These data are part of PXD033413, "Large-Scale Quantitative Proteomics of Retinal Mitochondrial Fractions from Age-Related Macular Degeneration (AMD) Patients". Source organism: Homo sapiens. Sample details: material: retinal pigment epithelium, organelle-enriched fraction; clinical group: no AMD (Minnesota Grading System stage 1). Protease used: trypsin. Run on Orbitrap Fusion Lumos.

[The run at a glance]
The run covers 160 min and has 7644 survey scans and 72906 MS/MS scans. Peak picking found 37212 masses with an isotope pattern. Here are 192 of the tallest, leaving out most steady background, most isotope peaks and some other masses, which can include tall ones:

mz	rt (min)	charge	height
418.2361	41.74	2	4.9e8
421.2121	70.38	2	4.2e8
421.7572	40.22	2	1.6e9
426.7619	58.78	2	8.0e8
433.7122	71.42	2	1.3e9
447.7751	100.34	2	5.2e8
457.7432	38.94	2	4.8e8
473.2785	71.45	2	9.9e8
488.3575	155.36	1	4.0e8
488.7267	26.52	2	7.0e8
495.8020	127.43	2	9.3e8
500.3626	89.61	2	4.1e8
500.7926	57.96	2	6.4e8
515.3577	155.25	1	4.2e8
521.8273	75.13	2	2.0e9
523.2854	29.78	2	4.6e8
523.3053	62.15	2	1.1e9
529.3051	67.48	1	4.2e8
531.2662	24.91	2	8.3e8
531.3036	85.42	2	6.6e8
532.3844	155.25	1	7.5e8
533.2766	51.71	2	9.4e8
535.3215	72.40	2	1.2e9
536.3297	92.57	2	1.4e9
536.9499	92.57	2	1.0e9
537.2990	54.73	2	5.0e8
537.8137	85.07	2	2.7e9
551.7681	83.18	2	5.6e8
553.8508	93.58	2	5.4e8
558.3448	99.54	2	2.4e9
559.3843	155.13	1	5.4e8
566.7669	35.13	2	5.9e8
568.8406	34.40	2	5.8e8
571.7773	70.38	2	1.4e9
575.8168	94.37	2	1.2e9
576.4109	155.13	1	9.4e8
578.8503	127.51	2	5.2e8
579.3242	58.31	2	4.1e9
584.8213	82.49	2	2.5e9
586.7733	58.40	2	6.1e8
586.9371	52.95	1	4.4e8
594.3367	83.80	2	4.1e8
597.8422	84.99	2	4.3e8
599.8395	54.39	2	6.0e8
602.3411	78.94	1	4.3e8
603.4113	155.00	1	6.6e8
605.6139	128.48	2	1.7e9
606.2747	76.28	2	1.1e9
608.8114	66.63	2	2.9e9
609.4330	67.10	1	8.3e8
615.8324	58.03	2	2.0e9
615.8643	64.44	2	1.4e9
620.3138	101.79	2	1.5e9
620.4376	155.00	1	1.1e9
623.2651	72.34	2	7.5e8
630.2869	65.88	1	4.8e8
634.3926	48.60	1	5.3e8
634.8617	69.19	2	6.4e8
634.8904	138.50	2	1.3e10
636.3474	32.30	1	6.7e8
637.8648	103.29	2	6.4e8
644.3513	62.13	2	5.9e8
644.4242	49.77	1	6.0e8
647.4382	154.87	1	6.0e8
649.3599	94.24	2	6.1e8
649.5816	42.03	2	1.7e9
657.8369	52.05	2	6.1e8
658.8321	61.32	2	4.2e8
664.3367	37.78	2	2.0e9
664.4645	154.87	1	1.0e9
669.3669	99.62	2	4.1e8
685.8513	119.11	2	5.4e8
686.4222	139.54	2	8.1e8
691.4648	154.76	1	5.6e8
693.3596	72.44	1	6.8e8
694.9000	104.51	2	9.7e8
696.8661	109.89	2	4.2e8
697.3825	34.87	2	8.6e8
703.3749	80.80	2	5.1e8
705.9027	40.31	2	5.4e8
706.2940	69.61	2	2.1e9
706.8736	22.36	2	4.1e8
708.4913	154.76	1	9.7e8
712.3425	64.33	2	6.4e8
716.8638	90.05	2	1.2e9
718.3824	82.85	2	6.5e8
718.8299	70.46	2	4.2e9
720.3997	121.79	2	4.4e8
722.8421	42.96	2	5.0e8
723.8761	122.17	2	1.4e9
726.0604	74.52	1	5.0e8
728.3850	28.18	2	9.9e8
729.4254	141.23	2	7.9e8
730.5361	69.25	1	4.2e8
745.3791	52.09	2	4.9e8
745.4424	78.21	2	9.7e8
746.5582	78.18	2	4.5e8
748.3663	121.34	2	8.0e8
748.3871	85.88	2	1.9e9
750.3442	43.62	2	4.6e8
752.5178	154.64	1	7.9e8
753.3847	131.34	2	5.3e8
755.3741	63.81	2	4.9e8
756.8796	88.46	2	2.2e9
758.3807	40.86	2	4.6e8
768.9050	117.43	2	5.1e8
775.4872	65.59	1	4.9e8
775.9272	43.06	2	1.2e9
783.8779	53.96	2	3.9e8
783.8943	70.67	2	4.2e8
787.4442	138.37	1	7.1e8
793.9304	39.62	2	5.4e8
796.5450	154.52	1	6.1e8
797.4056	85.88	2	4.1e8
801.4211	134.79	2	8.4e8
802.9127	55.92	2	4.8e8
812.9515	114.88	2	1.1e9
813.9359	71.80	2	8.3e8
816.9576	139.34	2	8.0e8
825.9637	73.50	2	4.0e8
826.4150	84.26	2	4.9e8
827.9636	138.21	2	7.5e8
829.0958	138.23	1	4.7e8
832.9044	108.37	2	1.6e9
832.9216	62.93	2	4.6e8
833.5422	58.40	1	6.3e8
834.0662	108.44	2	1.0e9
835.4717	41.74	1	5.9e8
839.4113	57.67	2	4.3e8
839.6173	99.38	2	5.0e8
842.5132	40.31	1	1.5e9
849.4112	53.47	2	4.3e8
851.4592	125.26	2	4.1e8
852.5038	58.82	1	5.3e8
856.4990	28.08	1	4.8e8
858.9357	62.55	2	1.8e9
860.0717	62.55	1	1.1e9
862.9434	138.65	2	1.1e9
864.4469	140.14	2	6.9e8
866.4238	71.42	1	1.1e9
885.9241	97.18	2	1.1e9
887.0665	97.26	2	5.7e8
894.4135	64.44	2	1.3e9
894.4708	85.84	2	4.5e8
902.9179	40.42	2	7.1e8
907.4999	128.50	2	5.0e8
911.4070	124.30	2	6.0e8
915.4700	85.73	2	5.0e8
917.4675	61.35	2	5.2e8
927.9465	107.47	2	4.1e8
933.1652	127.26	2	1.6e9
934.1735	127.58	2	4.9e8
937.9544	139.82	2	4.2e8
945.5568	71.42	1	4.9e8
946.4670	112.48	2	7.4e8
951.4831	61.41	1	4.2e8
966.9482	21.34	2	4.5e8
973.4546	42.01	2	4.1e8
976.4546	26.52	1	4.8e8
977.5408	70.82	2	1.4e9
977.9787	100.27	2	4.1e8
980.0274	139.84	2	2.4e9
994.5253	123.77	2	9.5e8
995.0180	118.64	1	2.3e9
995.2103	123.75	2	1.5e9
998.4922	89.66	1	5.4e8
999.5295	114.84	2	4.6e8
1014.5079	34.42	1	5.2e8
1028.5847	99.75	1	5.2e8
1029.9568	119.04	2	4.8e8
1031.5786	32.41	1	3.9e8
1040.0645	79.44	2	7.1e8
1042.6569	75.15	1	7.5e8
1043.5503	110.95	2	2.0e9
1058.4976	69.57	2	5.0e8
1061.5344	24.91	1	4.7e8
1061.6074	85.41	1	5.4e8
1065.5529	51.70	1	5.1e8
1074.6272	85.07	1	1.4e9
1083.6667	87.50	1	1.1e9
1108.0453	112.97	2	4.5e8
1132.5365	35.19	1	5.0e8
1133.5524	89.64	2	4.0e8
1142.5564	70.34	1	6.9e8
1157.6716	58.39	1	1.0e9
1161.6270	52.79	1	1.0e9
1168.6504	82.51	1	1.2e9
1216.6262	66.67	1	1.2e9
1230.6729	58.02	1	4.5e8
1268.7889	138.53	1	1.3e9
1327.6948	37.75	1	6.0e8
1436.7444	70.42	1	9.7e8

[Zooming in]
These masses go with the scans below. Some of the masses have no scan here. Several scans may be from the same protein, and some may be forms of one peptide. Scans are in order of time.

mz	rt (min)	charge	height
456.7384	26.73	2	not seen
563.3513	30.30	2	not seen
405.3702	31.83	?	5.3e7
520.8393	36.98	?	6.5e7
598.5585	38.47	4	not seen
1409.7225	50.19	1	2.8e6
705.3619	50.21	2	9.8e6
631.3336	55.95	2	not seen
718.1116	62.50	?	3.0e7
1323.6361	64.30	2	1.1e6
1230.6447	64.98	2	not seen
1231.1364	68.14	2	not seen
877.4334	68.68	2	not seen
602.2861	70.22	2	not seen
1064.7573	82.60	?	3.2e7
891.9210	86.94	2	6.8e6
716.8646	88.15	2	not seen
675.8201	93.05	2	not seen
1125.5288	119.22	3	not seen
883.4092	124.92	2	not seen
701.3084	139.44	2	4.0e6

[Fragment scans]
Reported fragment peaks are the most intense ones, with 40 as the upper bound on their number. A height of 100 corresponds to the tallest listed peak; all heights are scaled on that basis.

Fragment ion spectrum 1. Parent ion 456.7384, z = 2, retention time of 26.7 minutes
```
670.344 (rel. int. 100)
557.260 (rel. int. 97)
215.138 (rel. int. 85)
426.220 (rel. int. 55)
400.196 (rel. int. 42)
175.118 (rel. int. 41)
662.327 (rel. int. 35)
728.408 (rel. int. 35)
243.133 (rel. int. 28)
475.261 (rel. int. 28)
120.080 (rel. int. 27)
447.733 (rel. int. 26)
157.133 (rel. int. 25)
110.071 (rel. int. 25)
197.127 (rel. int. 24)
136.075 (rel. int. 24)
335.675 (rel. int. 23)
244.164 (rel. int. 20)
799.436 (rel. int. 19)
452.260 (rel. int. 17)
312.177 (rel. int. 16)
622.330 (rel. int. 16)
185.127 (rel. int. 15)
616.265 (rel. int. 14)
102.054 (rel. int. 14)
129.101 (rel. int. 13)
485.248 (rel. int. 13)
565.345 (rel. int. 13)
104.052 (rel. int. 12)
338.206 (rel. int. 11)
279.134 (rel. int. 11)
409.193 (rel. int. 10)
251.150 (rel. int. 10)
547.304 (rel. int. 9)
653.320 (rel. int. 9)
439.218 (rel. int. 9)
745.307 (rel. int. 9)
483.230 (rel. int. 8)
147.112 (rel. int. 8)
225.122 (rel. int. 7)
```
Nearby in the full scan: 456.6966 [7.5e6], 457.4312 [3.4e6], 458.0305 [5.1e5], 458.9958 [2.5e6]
Peptide call: ELLMNHR, probability 99%
Protein: Actin-associated protein FAM107A (FAM107A, O95990)
Marked peaks:
175.118: y1
312.177: y2
426.220: y3
557.260: y4
279.134: y4++
670.344: y5
335.675: y5++
243.133: b2
409.193: y3-NH3
653.320: y5-NH3
225.122: b2-H2O
338.206: b3-H2O
102.054: a1
215.138: a2
447.733: parent-H2O++
104.052: imm M
110.071: imm H

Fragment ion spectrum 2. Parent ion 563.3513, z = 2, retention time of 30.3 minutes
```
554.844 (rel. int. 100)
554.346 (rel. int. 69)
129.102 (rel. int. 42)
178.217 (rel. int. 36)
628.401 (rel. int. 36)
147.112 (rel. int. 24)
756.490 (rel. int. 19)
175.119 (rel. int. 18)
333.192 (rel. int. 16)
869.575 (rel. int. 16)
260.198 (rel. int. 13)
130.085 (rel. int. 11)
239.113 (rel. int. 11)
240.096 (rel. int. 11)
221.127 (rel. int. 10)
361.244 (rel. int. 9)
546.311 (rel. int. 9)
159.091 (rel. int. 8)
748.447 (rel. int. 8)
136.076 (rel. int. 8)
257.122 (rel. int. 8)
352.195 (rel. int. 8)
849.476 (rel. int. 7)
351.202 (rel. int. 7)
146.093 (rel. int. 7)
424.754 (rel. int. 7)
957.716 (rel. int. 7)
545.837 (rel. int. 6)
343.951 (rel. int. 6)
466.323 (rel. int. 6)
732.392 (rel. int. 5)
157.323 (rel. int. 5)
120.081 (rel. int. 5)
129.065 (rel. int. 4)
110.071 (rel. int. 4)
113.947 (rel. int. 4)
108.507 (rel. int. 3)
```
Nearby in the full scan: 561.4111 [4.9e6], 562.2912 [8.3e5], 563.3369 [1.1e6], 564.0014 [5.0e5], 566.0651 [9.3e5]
Peptide call: QQIKPAVTIK, probability 99%
Protein: COMM domain-containing protein 2 (COMMD2, Q86X83)
Marked peaks:
147.112: y1
260.198: y2
361.244: y3
628.401: y6
756.490: y7
869.575: y8
257.122: b2
129.102: y1-H2O
130.085: y1-NH3
239.113: b2-H2O
240.096: b2-NH3
352.195: b3-H2O
748.447: b7-NH3
849.476: b8-NH3
424.754: b8-H2O++
554.346: parent-H2O++
554.844: parent-NH3++

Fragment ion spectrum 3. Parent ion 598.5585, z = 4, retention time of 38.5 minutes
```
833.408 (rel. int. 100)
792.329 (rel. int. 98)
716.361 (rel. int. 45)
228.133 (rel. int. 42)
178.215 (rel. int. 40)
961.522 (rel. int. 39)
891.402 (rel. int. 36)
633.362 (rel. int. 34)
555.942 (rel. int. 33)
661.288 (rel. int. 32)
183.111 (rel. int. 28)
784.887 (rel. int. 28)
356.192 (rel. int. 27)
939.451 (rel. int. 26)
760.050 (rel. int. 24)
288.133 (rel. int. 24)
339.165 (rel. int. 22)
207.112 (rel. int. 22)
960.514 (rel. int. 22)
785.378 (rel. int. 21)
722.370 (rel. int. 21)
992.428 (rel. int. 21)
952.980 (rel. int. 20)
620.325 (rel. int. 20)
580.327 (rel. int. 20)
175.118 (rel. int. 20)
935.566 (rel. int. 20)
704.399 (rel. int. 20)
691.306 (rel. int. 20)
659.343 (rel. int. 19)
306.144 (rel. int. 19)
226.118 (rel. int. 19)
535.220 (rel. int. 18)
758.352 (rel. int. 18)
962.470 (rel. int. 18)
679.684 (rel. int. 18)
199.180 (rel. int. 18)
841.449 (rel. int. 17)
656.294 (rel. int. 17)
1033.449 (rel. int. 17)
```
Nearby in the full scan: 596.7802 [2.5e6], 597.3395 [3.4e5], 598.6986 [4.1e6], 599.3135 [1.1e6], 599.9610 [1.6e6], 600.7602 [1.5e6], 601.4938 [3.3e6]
Peptide call: LNQLEKPPEKEEDHAPEFIK, probability 90%
Protein: Actin-associated protein FAM107A (FAM107A, O95990)
Marked peaks:
633.362: y5
704.399: y6
841.449: y7
784.887: y13++
833.408: y14++
555.942: y14+++
760.050: y19+++
228.133: b2
356.192: b3
939.451: y8-NH3
952.980: y16-H2O++
339.165: b3-NH3
580.327: b10-H2O++

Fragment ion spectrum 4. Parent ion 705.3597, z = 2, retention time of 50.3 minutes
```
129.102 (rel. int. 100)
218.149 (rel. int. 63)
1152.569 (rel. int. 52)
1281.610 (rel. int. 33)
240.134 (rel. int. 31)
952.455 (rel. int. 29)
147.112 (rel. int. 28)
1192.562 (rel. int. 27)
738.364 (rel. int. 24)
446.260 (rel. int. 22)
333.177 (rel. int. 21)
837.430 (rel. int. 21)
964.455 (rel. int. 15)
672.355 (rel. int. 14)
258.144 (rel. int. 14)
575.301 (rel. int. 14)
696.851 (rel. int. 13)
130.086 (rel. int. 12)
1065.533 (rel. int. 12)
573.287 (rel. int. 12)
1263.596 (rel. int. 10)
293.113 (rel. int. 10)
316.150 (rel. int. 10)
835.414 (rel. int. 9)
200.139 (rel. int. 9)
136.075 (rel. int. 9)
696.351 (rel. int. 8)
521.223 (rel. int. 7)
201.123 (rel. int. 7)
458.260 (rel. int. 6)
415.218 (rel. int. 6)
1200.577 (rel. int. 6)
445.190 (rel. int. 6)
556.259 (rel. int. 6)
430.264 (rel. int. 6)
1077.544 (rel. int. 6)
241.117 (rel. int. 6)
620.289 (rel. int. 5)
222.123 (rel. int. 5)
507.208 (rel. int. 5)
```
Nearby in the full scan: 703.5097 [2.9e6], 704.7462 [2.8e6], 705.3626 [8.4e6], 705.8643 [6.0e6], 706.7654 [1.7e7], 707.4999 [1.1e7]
Peptide call: KESLDVYELDAK, probability 99%
Protein: Acid ceramidase (ASAH1, Q13510)
Marked peaks:
147.112: y1
218.149: y2
333.177: y3
446.260: y4
575.301: y5
738.364: y6
837.430: y7
952.455: y8
1065.533: y9
1152.569: y10
1281.610: y11
258.144: b2
458.260: b4
573.287: b5
672.355: b6
835.414: b7
964.455: b8
1077.544: b9
1192.562: b10
1263.596: b11
129.102: y1-H2O
130.086: y1-NH3
200.139: y2-H2O
201.123: y2-NH3
316.150: y3-NH3
240.134: b2-H2O
241.117: b2-NH3
556.259: b5-NH3
430.264: a4
696.351: parent-H2O++
696.851: parent-NH3++
293.113: int(YE)
415.218: int(SLDV)
445.190: int(ESLD)
507.208: int(DVYE)
521.223: int(YELD)
136.075: imm Y

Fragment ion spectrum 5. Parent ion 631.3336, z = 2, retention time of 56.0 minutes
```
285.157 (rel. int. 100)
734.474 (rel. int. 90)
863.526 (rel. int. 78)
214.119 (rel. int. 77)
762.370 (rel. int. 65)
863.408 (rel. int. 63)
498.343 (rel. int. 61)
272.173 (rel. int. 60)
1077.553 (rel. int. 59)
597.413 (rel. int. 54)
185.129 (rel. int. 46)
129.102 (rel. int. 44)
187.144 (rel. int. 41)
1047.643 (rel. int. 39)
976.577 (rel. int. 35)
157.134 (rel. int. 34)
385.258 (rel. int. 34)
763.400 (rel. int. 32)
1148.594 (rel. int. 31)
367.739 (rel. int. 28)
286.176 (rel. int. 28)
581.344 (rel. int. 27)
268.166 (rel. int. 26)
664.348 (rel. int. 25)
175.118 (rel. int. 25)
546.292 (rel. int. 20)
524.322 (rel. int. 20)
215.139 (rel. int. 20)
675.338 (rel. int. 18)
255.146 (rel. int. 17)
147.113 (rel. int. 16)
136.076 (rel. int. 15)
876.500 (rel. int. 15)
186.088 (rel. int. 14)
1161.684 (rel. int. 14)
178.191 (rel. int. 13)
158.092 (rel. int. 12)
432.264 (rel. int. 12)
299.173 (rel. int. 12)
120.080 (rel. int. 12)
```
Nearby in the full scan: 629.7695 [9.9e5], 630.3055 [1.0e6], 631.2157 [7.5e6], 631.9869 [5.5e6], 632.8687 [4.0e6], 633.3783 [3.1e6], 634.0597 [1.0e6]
Peptide call: IATLTSEEREL, probability 99%
Protein: Actin-associated protein FAM107A (FAM107A, O95990)
Marked peaks:
546.292: y4
675.338: y5
762.370: y6
863.408: y7
1077.553: y9
1148.594: y10
185.129: b2
286.176: b3
268.166: b3-H2O
157.134: a2

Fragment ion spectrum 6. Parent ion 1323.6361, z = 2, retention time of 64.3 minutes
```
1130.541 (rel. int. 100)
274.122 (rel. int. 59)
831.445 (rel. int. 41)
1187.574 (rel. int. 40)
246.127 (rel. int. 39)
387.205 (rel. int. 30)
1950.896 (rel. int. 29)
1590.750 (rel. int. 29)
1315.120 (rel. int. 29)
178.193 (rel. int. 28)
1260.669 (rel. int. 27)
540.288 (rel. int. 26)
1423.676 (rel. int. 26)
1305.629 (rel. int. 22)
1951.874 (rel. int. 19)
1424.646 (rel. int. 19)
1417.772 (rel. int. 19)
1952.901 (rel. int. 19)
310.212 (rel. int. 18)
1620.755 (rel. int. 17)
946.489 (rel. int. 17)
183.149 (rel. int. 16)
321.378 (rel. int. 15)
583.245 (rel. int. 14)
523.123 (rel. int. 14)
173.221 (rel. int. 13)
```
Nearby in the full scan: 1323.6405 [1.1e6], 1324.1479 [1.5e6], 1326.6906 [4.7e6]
Peptide call: C[Carbamidomethyl]ILPLVTSGDEEEEKDYKGPNPR, probability 90%
Protein: Endoplasmic reticulum lectin 1 (ERLEC1, Q96DZ1)
Marked peaks:
540.288: y5
831.445: y7
946.489: y8
1590.750: y13
1950.896: y17
1130.541: y20++
274.122: b2
387.205: b3
246.127: a2
1315.120: parent-NH3++
310.212: int(PLV)

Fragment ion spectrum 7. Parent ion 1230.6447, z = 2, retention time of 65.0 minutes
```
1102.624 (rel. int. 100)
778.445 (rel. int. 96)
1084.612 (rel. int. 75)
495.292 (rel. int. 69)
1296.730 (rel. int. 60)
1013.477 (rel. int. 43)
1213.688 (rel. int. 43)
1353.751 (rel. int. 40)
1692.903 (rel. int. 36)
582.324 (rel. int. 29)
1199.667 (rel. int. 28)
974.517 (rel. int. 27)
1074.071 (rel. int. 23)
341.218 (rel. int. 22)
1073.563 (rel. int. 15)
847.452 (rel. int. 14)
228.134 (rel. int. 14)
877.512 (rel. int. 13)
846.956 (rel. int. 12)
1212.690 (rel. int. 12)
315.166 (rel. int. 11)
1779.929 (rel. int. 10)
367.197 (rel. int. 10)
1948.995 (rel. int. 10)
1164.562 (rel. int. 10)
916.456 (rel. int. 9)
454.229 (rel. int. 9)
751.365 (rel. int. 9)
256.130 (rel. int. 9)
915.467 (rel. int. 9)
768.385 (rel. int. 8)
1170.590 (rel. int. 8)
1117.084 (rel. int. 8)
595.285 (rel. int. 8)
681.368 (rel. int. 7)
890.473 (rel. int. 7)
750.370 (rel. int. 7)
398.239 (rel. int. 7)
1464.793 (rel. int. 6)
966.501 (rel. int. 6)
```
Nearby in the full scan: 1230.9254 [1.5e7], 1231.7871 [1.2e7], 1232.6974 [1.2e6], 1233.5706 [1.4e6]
Peptide call: NLSPTPASPNQGPPPQVPVSPGPPK, probability 99%
Protein: Endoplasmic reticulum junction formation protein lunapark (LNPK, Q9C0E8)
Marked peaks:
341.218: y3
398.239: y4
495.292: y5
582.324: y6
778.445: y8
877.512: y9
1102.624: y11
1199.667: y12
1296.730: y13
1353.751: y14
1692.903: y17
846.956: y17++
890.473: y18++
974.517: y20++
1073.563: y22++
1117.084: y23++
228.134: b2
315.166: b3
768.385: b8
1164.562: b12
1084.612: y11-H2O
1464.793: y15-NH3
750.370: b8-H2O
751.365: b8-NH3
256.130: int(PAS)
367.197: int(PTPA)
454.229: int(PTPAS)
595.285: int(PASPNQ)
847.452: y17++ 13C
1074.071: y22++ 13C

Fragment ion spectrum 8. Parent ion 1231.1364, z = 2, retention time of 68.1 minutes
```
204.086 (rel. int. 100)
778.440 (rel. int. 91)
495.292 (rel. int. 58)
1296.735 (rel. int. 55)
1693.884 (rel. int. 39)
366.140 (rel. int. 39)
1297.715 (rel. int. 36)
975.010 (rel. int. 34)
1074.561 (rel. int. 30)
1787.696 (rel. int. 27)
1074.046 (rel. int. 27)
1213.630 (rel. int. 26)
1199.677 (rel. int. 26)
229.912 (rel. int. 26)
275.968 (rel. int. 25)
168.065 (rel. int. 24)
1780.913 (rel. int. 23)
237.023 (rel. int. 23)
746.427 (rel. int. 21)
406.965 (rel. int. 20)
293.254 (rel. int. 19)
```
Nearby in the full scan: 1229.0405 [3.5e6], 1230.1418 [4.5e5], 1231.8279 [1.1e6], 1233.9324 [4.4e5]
Compared with scan 7, this peptide measures about 0.98 Da heavier. The peaks in common include that scan's y5, y8, y12 and y13. Shifted by that mass, divided by the ion's charge: scan 7's y17 to 1693.884, y20++ to 975.010, y22++ to 1074.046.
Peptide call: NLSPTPASPN[Deamidated]QGPPPQVPVSPGPPK, probability 75%; else NLSPTPASPNQ[Deamidated]GPPPQVPVSPGPPK, probability 10%; else another sequence or form, probability 15%
Protein: Endoplasmic reticulum junction formation protein lunapark (LNPK, Q9C0E8)
Marked peaks, assuming the first:
495.292: y5
778.440: y8
1199.677: y12
1296.735: y13
1693.884: y17
975.010: y20++
1074.046: y22++
1780.913: b18

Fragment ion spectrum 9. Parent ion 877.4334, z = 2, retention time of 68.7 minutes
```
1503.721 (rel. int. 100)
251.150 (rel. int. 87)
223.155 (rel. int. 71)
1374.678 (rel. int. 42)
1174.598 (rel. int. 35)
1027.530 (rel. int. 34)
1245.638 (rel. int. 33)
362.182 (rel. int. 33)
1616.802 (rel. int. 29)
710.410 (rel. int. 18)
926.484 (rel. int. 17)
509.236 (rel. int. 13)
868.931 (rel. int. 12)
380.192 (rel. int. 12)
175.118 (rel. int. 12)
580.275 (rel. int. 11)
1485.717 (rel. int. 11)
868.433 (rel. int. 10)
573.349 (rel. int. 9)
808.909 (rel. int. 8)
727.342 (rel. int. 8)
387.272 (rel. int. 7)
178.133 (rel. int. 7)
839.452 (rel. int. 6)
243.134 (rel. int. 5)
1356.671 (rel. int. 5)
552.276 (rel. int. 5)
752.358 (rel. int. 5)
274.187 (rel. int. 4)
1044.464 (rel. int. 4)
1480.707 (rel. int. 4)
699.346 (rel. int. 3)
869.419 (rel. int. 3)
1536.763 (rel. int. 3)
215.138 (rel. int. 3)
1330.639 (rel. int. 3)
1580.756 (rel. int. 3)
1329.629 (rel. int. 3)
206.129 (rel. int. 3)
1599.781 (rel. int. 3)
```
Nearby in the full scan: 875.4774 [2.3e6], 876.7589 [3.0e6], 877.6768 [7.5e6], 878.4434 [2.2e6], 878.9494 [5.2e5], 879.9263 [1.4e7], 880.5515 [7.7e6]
Peptide call: HLEEAFTSEHWLVR, probability 99%
Protein: Dolichyl-diphosphooligosaccharide--protein glycosyltransferase subunit STT3B (STT3B, Q8TCJ2)
Marked peaks:
175.118: y1
274.187: y2
387.272: y3
573.349: y4
710.410: y5
839.452: y6
926.484: y7
1027.530: y8
1174.598: y9
1245.638: y10
1374.678: y11
1503.721: y12
752.358: y12++
1616.802: y13
808.909: y13++
251.150: b2
380.192: b3
509.236: b4
580.275: b5
727.342: b6
1044.464: b9
1356.671: y11-H2O
1485.717: y12-H2O
1599.781: y13-NH3
362.182: b3-H2O
223.155: a2
552.276: a5
699.346: a6
868.433: parent-H2O++
868.931: parent-NH3++
215.138: int(LE-CO)
243.134: int(LE)

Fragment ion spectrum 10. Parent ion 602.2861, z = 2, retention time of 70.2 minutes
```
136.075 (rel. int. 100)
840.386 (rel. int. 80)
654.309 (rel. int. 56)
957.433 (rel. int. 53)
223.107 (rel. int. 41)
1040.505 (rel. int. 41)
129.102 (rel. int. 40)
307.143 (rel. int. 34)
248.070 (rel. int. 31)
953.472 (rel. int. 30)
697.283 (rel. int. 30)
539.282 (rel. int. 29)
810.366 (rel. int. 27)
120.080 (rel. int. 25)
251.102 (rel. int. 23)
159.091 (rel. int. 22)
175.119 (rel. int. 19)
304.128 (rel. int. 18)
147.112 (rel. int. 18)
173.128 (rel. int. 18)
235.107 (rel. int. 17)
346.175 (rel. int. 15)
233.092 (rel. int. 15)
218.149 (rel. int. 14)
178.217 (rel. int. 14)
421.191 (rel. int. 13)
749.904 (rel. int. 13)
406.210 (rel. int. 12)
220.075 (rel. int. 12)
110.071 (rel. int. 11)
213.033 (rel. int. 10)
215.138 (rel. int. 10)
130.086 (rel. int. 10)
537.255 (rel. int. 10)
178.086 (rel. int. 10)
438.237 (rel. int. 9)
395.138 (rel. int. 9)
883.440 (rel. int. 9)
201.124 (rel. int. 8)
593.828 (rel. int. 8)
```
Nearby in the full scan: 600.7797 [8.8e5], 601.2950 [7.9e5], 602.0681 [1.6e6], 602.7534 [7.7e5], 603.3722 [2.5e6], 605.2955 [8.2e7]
Peptide call: YSLWDTGYAK, probability 99%
Protein: Dolichyl-diphosphooligosaccharide--protein glycosyltransferase subunit STT3B (STT3B, Q8TCJ2)
Marked peaks:
147.112: y1
218.149: y2
438.237: y4
539.282: y5
654.309: y6
840.386: y7
953.472: y8
1040.505: y9
251.102: b2
129.102: y1-H2O
130.086: y1-NH3
201.124: y2-NH3
233.092: b2-H2O
346.175: b3-H2O
223.107: a2
235.107: int(YA)
136.075: imm Y
159.091: imm W

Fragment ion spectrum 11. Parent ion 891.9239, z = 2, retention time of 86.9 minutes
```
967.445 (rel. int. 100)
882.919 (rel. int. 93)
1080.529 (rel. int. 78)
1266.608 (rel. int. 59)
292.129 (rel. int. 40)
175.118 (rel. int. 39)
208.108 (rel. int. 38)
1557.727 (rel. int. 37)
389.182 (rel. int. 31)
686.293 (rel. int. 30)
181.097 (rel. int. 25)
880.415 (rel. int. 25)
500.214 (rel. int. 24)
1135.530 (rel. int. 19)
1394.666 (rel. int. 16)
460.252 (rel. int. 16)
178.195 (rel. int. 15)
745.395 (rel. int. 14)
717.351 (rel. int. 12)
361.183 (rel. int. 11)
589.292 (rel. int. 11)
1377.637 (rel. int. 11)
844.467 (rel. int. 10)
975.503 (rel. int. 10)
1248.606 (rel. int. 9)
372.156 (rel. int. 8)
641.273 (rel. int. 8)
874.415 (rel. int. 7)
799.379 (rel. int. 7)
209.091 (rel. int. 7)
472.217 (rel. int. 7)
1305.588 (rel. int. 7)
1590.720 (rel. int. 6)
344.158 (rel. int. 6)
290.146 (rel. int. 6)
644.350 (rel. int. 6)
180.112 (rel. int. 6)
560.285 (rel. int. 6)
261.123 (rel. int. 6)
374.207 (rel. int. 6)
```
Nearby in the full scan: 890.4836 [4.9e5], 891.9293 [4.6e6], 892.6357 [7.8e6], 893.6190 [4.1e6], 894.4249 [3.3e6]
Peptide call: QPYQWLSYQEVADR, probability 99%
Protein: Long-chain-fatty-acid--CoA ligase 6 (ACSL6, Q9UKU0)
Marked peaks:
175.118: y1
290.146: y2
361.183: y3
460.252: y4
589.292: y5
717.351: y6
880.415: y7
967.445: y8
1080.529: y9
1266.608: y10
1394.666: y11
1557.727: y12
389.182: b3
344.158: y3-NH3
1248.606: y10-H2O
1377.637: y11-NH3
208.108: b2-H2O
209.091: b2-NH3
372.156: b3-NH3
500.214: b4-NH3
686.293: b5-NH3
799.379: b6-NH3
1305.588: b10-H2O
1590.720: b13-H2O
882.919: parent-H2O++
261.123: int(PY)
292.129: int(YQ)

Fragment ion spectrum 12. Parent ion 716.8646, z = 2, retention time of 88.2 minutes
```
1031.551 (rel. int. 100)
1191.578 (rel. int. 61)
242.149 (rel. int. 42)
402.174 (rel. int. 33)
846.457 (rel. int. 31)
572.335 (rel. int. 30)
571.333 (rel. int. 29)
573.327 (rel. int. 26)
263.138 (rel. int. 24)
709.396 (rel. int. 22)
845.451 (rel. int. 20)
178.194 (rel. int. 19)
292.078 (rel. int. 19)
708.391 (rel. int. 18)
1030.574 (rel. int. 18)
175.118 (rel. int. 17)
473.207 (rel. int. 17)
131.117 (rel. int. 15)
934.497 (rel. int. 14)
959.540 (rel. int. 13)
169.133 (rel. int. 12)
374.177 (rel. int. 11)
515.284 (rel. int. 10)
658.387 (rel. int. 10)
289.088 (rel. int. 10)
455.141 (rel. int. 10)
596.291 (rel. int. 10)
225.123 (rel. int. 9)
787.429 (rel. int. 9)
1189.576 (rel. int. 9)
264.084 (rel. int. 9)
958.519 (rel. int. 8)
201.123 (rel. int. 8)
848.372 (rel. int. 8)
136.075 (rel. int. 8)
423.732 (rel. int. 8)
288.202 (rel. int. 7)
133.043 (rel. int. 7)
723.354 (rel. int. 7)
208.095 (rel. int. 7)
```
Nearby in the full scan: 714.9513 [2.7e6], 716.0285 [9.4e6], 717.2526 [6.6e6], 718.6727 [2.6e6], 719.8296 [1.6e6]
Peptide call: LQC[Carbamidomethyl]PFEQELLR, probability 99%
Protein: Actin-associated protein FAM107A (FAM107A, O95990)
Marked peaks:
175.118: y1
288.202: y2
658.387: y5
787.429: y6
934.497: y7
1031.551: y8
1191.578: y9
596.291: y9++
242.149: b2
225.123: b2-NH3
133.043: imm C(cam)

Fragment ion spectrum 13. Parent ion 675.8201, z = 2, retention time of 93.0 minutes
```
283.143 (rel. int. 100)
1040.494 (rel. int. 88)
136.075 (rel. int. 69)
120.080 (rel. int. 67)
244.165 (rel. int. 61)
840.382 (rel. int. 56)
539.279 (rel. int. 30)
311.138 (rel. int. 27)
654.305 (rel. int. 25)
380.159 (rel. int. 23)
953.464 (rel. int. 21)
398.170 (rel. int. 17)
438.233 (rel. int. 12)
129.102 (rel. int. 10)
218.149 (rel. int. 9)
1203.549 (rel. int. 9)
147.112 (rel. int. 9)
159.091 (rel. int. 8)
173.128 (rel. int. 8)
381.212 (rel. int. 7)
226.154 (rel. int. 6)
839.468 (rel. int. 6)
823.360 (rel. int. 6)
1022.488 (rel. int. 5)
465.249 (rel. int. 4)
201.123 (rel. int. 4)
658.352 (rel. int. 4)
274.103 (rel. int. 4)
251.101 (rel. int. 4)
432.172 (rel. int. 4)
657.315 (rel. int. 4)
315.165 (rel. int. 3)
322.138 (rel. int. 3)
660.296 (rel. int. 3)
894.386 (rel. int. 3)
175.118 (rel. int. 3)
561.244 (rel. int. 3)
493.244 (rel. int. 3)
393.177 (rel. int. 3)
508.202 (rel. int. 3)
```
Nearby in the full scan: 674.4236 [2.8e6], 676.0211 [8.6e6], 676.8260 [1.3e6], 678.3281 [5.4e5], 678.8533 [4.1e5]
Against scan 10, this peptide measures about 147.07 Da heavier. Recurring here: that scan's y1, y2, y4, y5, y6, y7, y8 and y9. Shifted by that mass: scan 10's b2 to 398.170 (b3 here).
Peptide call: FYSLWDTGYAK, probability 99%
Protein: Dolichyl-diphosphooligosaccharide--protein glycosyltransferase subunit STT3B (STT3B, Q8TCJ2)
Marked peaks:
147.112: y1
218.149: y2
381.212: y3
438.233: y4
539.279: y5
654.305: y6
840.382: y7
953.464: y8
1040.494: y9
1203.549: y10
311.138: b2
398.170: b3
129.102: y1-H2O
201.123: y2-NH3
823.360: y7-NH3
1022.488: y9-H2O
380.159: b3-H2O
493.244: b4-H2O
283.143: a2
251.101: int(YS)
274.103: int(DTG)
322.138: int(TGY)
393.177: int(TGYA)
120.080: imm F
136.075: imm Y
159.091: imm W

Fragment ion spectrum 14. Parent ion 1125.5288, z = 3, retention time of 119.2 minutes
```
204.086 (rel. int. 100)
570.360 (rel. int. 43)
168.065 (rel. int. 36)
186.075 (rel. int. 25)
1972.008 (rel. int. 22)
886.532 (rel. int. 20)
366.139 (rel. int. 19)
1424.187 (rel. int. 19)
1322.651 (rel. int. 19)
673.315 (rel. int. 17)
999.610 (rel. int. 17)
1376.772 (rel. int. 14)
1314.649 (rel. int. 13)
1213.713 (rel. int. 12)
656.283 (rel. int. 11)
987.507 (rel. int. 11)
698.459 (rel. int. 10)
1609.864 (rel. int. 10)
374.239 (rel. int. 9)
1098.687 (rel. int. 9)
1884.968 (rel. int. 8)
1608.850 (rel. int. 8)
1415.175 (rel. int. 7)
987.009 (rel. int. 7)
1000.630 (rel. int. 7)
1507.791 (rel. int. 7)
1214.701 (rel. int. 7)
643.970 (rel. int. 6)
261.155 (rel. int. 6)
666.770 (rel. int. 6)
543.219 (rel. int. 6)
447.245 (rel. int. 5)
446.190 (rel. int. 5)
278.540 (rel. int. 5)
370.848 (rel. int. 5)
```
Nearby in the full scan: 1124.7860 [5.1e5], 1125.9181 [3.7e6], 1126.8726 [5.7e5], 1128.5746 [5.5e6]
Peptide call: TSQEN[Glycan:HexNAc2Hex2]ISFETMYDVLSTKPVLNK, probability 90%
Protein: Acid ceramidase (ASAH1, Q13510)
Marked peaks:
261.155: y2
374.239: y3
570.360: y5
698.459: y6
886.532: y8
999.610: y9
1098.687: y10
1213.713: y11
1376.772: y12
1608.850: y14
1884.968: y16
1972.008: y17
446.190: b4
673.315: b6
656.283: b6-NH3
168.065: ox HexNAc-2H2O
186.075: ox HexNAc-H2O
204.086: ox HexNAc
366.139: ox HexHexNAc
1322.651: Y0++
1424.187: Y1++
1609.864: y14 13C

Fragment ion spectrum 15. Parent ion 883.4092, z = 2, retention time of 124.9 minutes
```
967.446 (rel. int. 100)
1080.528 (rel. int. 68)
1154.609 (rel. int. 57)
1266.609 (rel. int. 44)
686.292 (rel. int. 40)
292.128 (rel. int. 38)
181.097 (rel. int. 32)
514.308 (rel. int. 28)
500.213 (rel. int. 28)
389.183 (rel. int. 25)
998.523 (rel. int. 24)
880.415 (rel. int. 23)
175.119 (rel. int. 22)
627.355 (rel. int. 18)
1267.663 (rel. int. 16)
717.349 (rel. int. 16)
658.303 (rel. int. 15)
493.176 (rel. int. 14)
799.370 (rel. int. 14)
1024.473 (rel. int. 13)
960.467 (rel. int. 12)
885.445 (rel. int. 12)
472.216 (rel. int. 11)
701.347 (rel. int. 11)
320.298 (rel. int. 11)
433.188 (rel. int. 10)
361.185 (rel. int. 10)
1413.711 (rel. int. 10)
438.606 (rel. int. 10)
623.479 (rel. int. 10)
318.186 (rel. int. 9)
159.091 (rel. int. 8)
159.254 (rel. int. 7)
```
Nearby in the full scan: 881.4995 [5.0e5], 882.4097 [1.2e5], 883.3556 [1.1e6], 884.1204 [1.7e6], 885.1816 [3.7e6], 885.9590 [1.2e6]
Against scan 11, this peptide measures about 17.03 Da lighter. Recurring here: scan 11's y1, y3, y6, y7, y8, y9 and y10.
Peptide call: [Gln->pyro-Glu]-QPYQWLSYQEVADR, probability 99%
Protein: Long-chain-fatty-acid--CoA ligase 6 (ACSL6, Q9UKU0)
Marked peaks:
175.119: y1
361.185: y3
717.349: y6
880.415: y7
967.446: y8
1080.528: y9
1266.609: y10
500.213: b4
686.292: b5
799.370: b6
181.097: a2
472.216: a4
292.128: int(YQ)
389.183: int(PYQ)
159.091: imm W

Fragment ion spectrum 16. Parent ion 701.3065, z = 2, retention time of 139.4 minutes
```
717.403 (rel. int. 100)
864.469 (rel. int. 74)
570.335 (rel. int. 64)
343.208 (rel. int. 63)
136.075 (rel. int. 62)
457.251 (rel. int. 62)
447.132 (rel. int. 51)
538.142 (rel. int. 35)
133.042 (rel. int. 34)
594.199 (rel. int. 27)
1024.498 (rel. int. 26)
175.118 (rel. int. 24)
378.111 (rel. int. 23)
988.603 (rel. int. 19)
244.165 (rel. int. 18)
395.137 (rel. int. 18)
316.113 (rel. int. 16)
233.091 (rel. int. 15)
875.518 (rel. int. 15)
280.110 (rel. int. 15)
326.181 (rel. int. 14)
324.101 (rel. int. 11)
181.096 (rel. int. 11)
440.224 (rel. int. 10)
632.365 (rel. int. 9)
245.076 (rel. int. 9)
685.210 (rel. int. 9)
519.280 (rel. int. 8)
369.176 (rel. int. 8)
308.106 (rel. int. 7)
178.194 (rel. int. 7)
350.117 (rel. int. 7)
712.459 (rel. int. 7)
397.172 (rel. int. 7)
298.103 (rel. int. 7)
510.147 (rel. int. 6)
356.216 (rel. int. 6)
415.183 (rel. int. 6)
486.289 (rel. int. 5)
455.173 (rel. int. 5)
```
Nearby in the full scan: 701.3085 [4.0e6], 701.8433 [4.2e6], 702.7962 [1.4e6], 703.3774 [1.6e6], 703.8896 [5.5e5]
Peptide call: C[Pyro-carbamidomethyl]AYC[Carbamidomethyl]FFLNPAR, probability 70%; else another sequence or form, probability 30%
Protein: Endoplasmic reticulum junction formation protein lunapark (LNPK, Q9C0E8), if the peptide is right
Marked peaks:
175.118: y1
343.208: y3
457.251: y4
570.335: y5
717.403: y6
864.469: y7
1024.498: y8
378.111: b3
538.142: b4
685.210: b5
326.181: y3-NH3
440.224: y4-NH3
350.117: a3
510.147: a4
280.110: int(C[Carbamidomethyl]F-CO)
308.106: int(C[Carbamidomethyl]F)
324.101: int(YC[Carbamidomethyl])
395.137: int(AYC[Carbamidomethyl])
455.173: int(C[Carbamidomethyl]FF)
133.042: imm C(cam)
136.075: imm Y

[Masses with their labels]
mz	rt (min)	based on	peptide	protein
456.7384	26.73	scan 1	ELLMNHR	FAM107A
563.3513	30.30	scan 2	QQIKPAVTIK	COMMD2
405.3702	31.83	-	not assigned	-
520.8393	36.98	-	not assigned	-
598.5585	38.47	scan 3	LNQLEKPPEKEEDHAPEFIK	FAM107A
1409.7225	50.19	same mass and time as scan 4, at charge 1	KESLDVYELDAK	ASAH1
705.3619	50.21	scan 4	KESLDVYELDAK	ASAH1
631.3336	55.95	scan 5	IATLTSEEREL	FAM107A
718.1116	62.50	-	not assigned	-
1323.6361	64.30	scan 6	C[Carbamidomethyl]ILPLVTSGDEEEEKDYKGPNPR	ERLEC1
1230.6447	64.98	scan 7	NLSPTPASPNQGPPPQVPVSPGPPK	LNPK
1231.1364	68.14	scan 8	NLSPTPASPN[Deamidated]QGPPPQVPVSPGPPK (site uncertain)	LNPK
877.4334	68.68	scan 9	HLEEAFTSEHWLVR	STT3B
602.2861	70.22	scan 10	YSLWDTGYAK	STT3B
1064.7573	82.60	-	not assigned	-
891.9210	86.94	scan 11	QPYQWLSYQEVADR	ACSL6
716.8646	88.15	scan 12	LQC[Carbamidomethyl]PFEQELLR	FAM107A
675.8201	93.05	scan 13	FYSLWDTGYAK	STT3B
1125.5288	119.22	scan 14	TSQEN[Glycan:HexNAc2Hex2]ISFETMYDVLSTKPVLNK	ASAH1
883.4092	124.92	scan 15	[Gln->pyro-Glu]-QPYQWLSYQEVADR	ACSL6
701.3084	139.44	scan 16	C[Pyro-carbamidomethyl]AYC[Carbamidomethyl]FFLNPAR (uncertain)	LNPK, if the peptide is right

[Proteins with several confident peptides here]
- Scans 1, 3, 5 and 12: 4 peptides of Actin-associated protein FAM107A (FAM107A, O95990). These scans cover residues 50-56, 92-102, 107-126 and 134-144 of its 144 residues.
- Scans 4 and 14: 2 peptides of Acid ceramidase (ASAH1, Q13510). These scans cover residues 299-310 and 344-366 of its 395 residues.
- Scans 9, 10 and 13: 3 peptides of Dolichyl-diphosphooligosaccharide--protein glycosyltransferase subunit STT3B (STT3B, Q8TCJ2). These scans cover residues 384-394 and 755-768 of its 826 residues.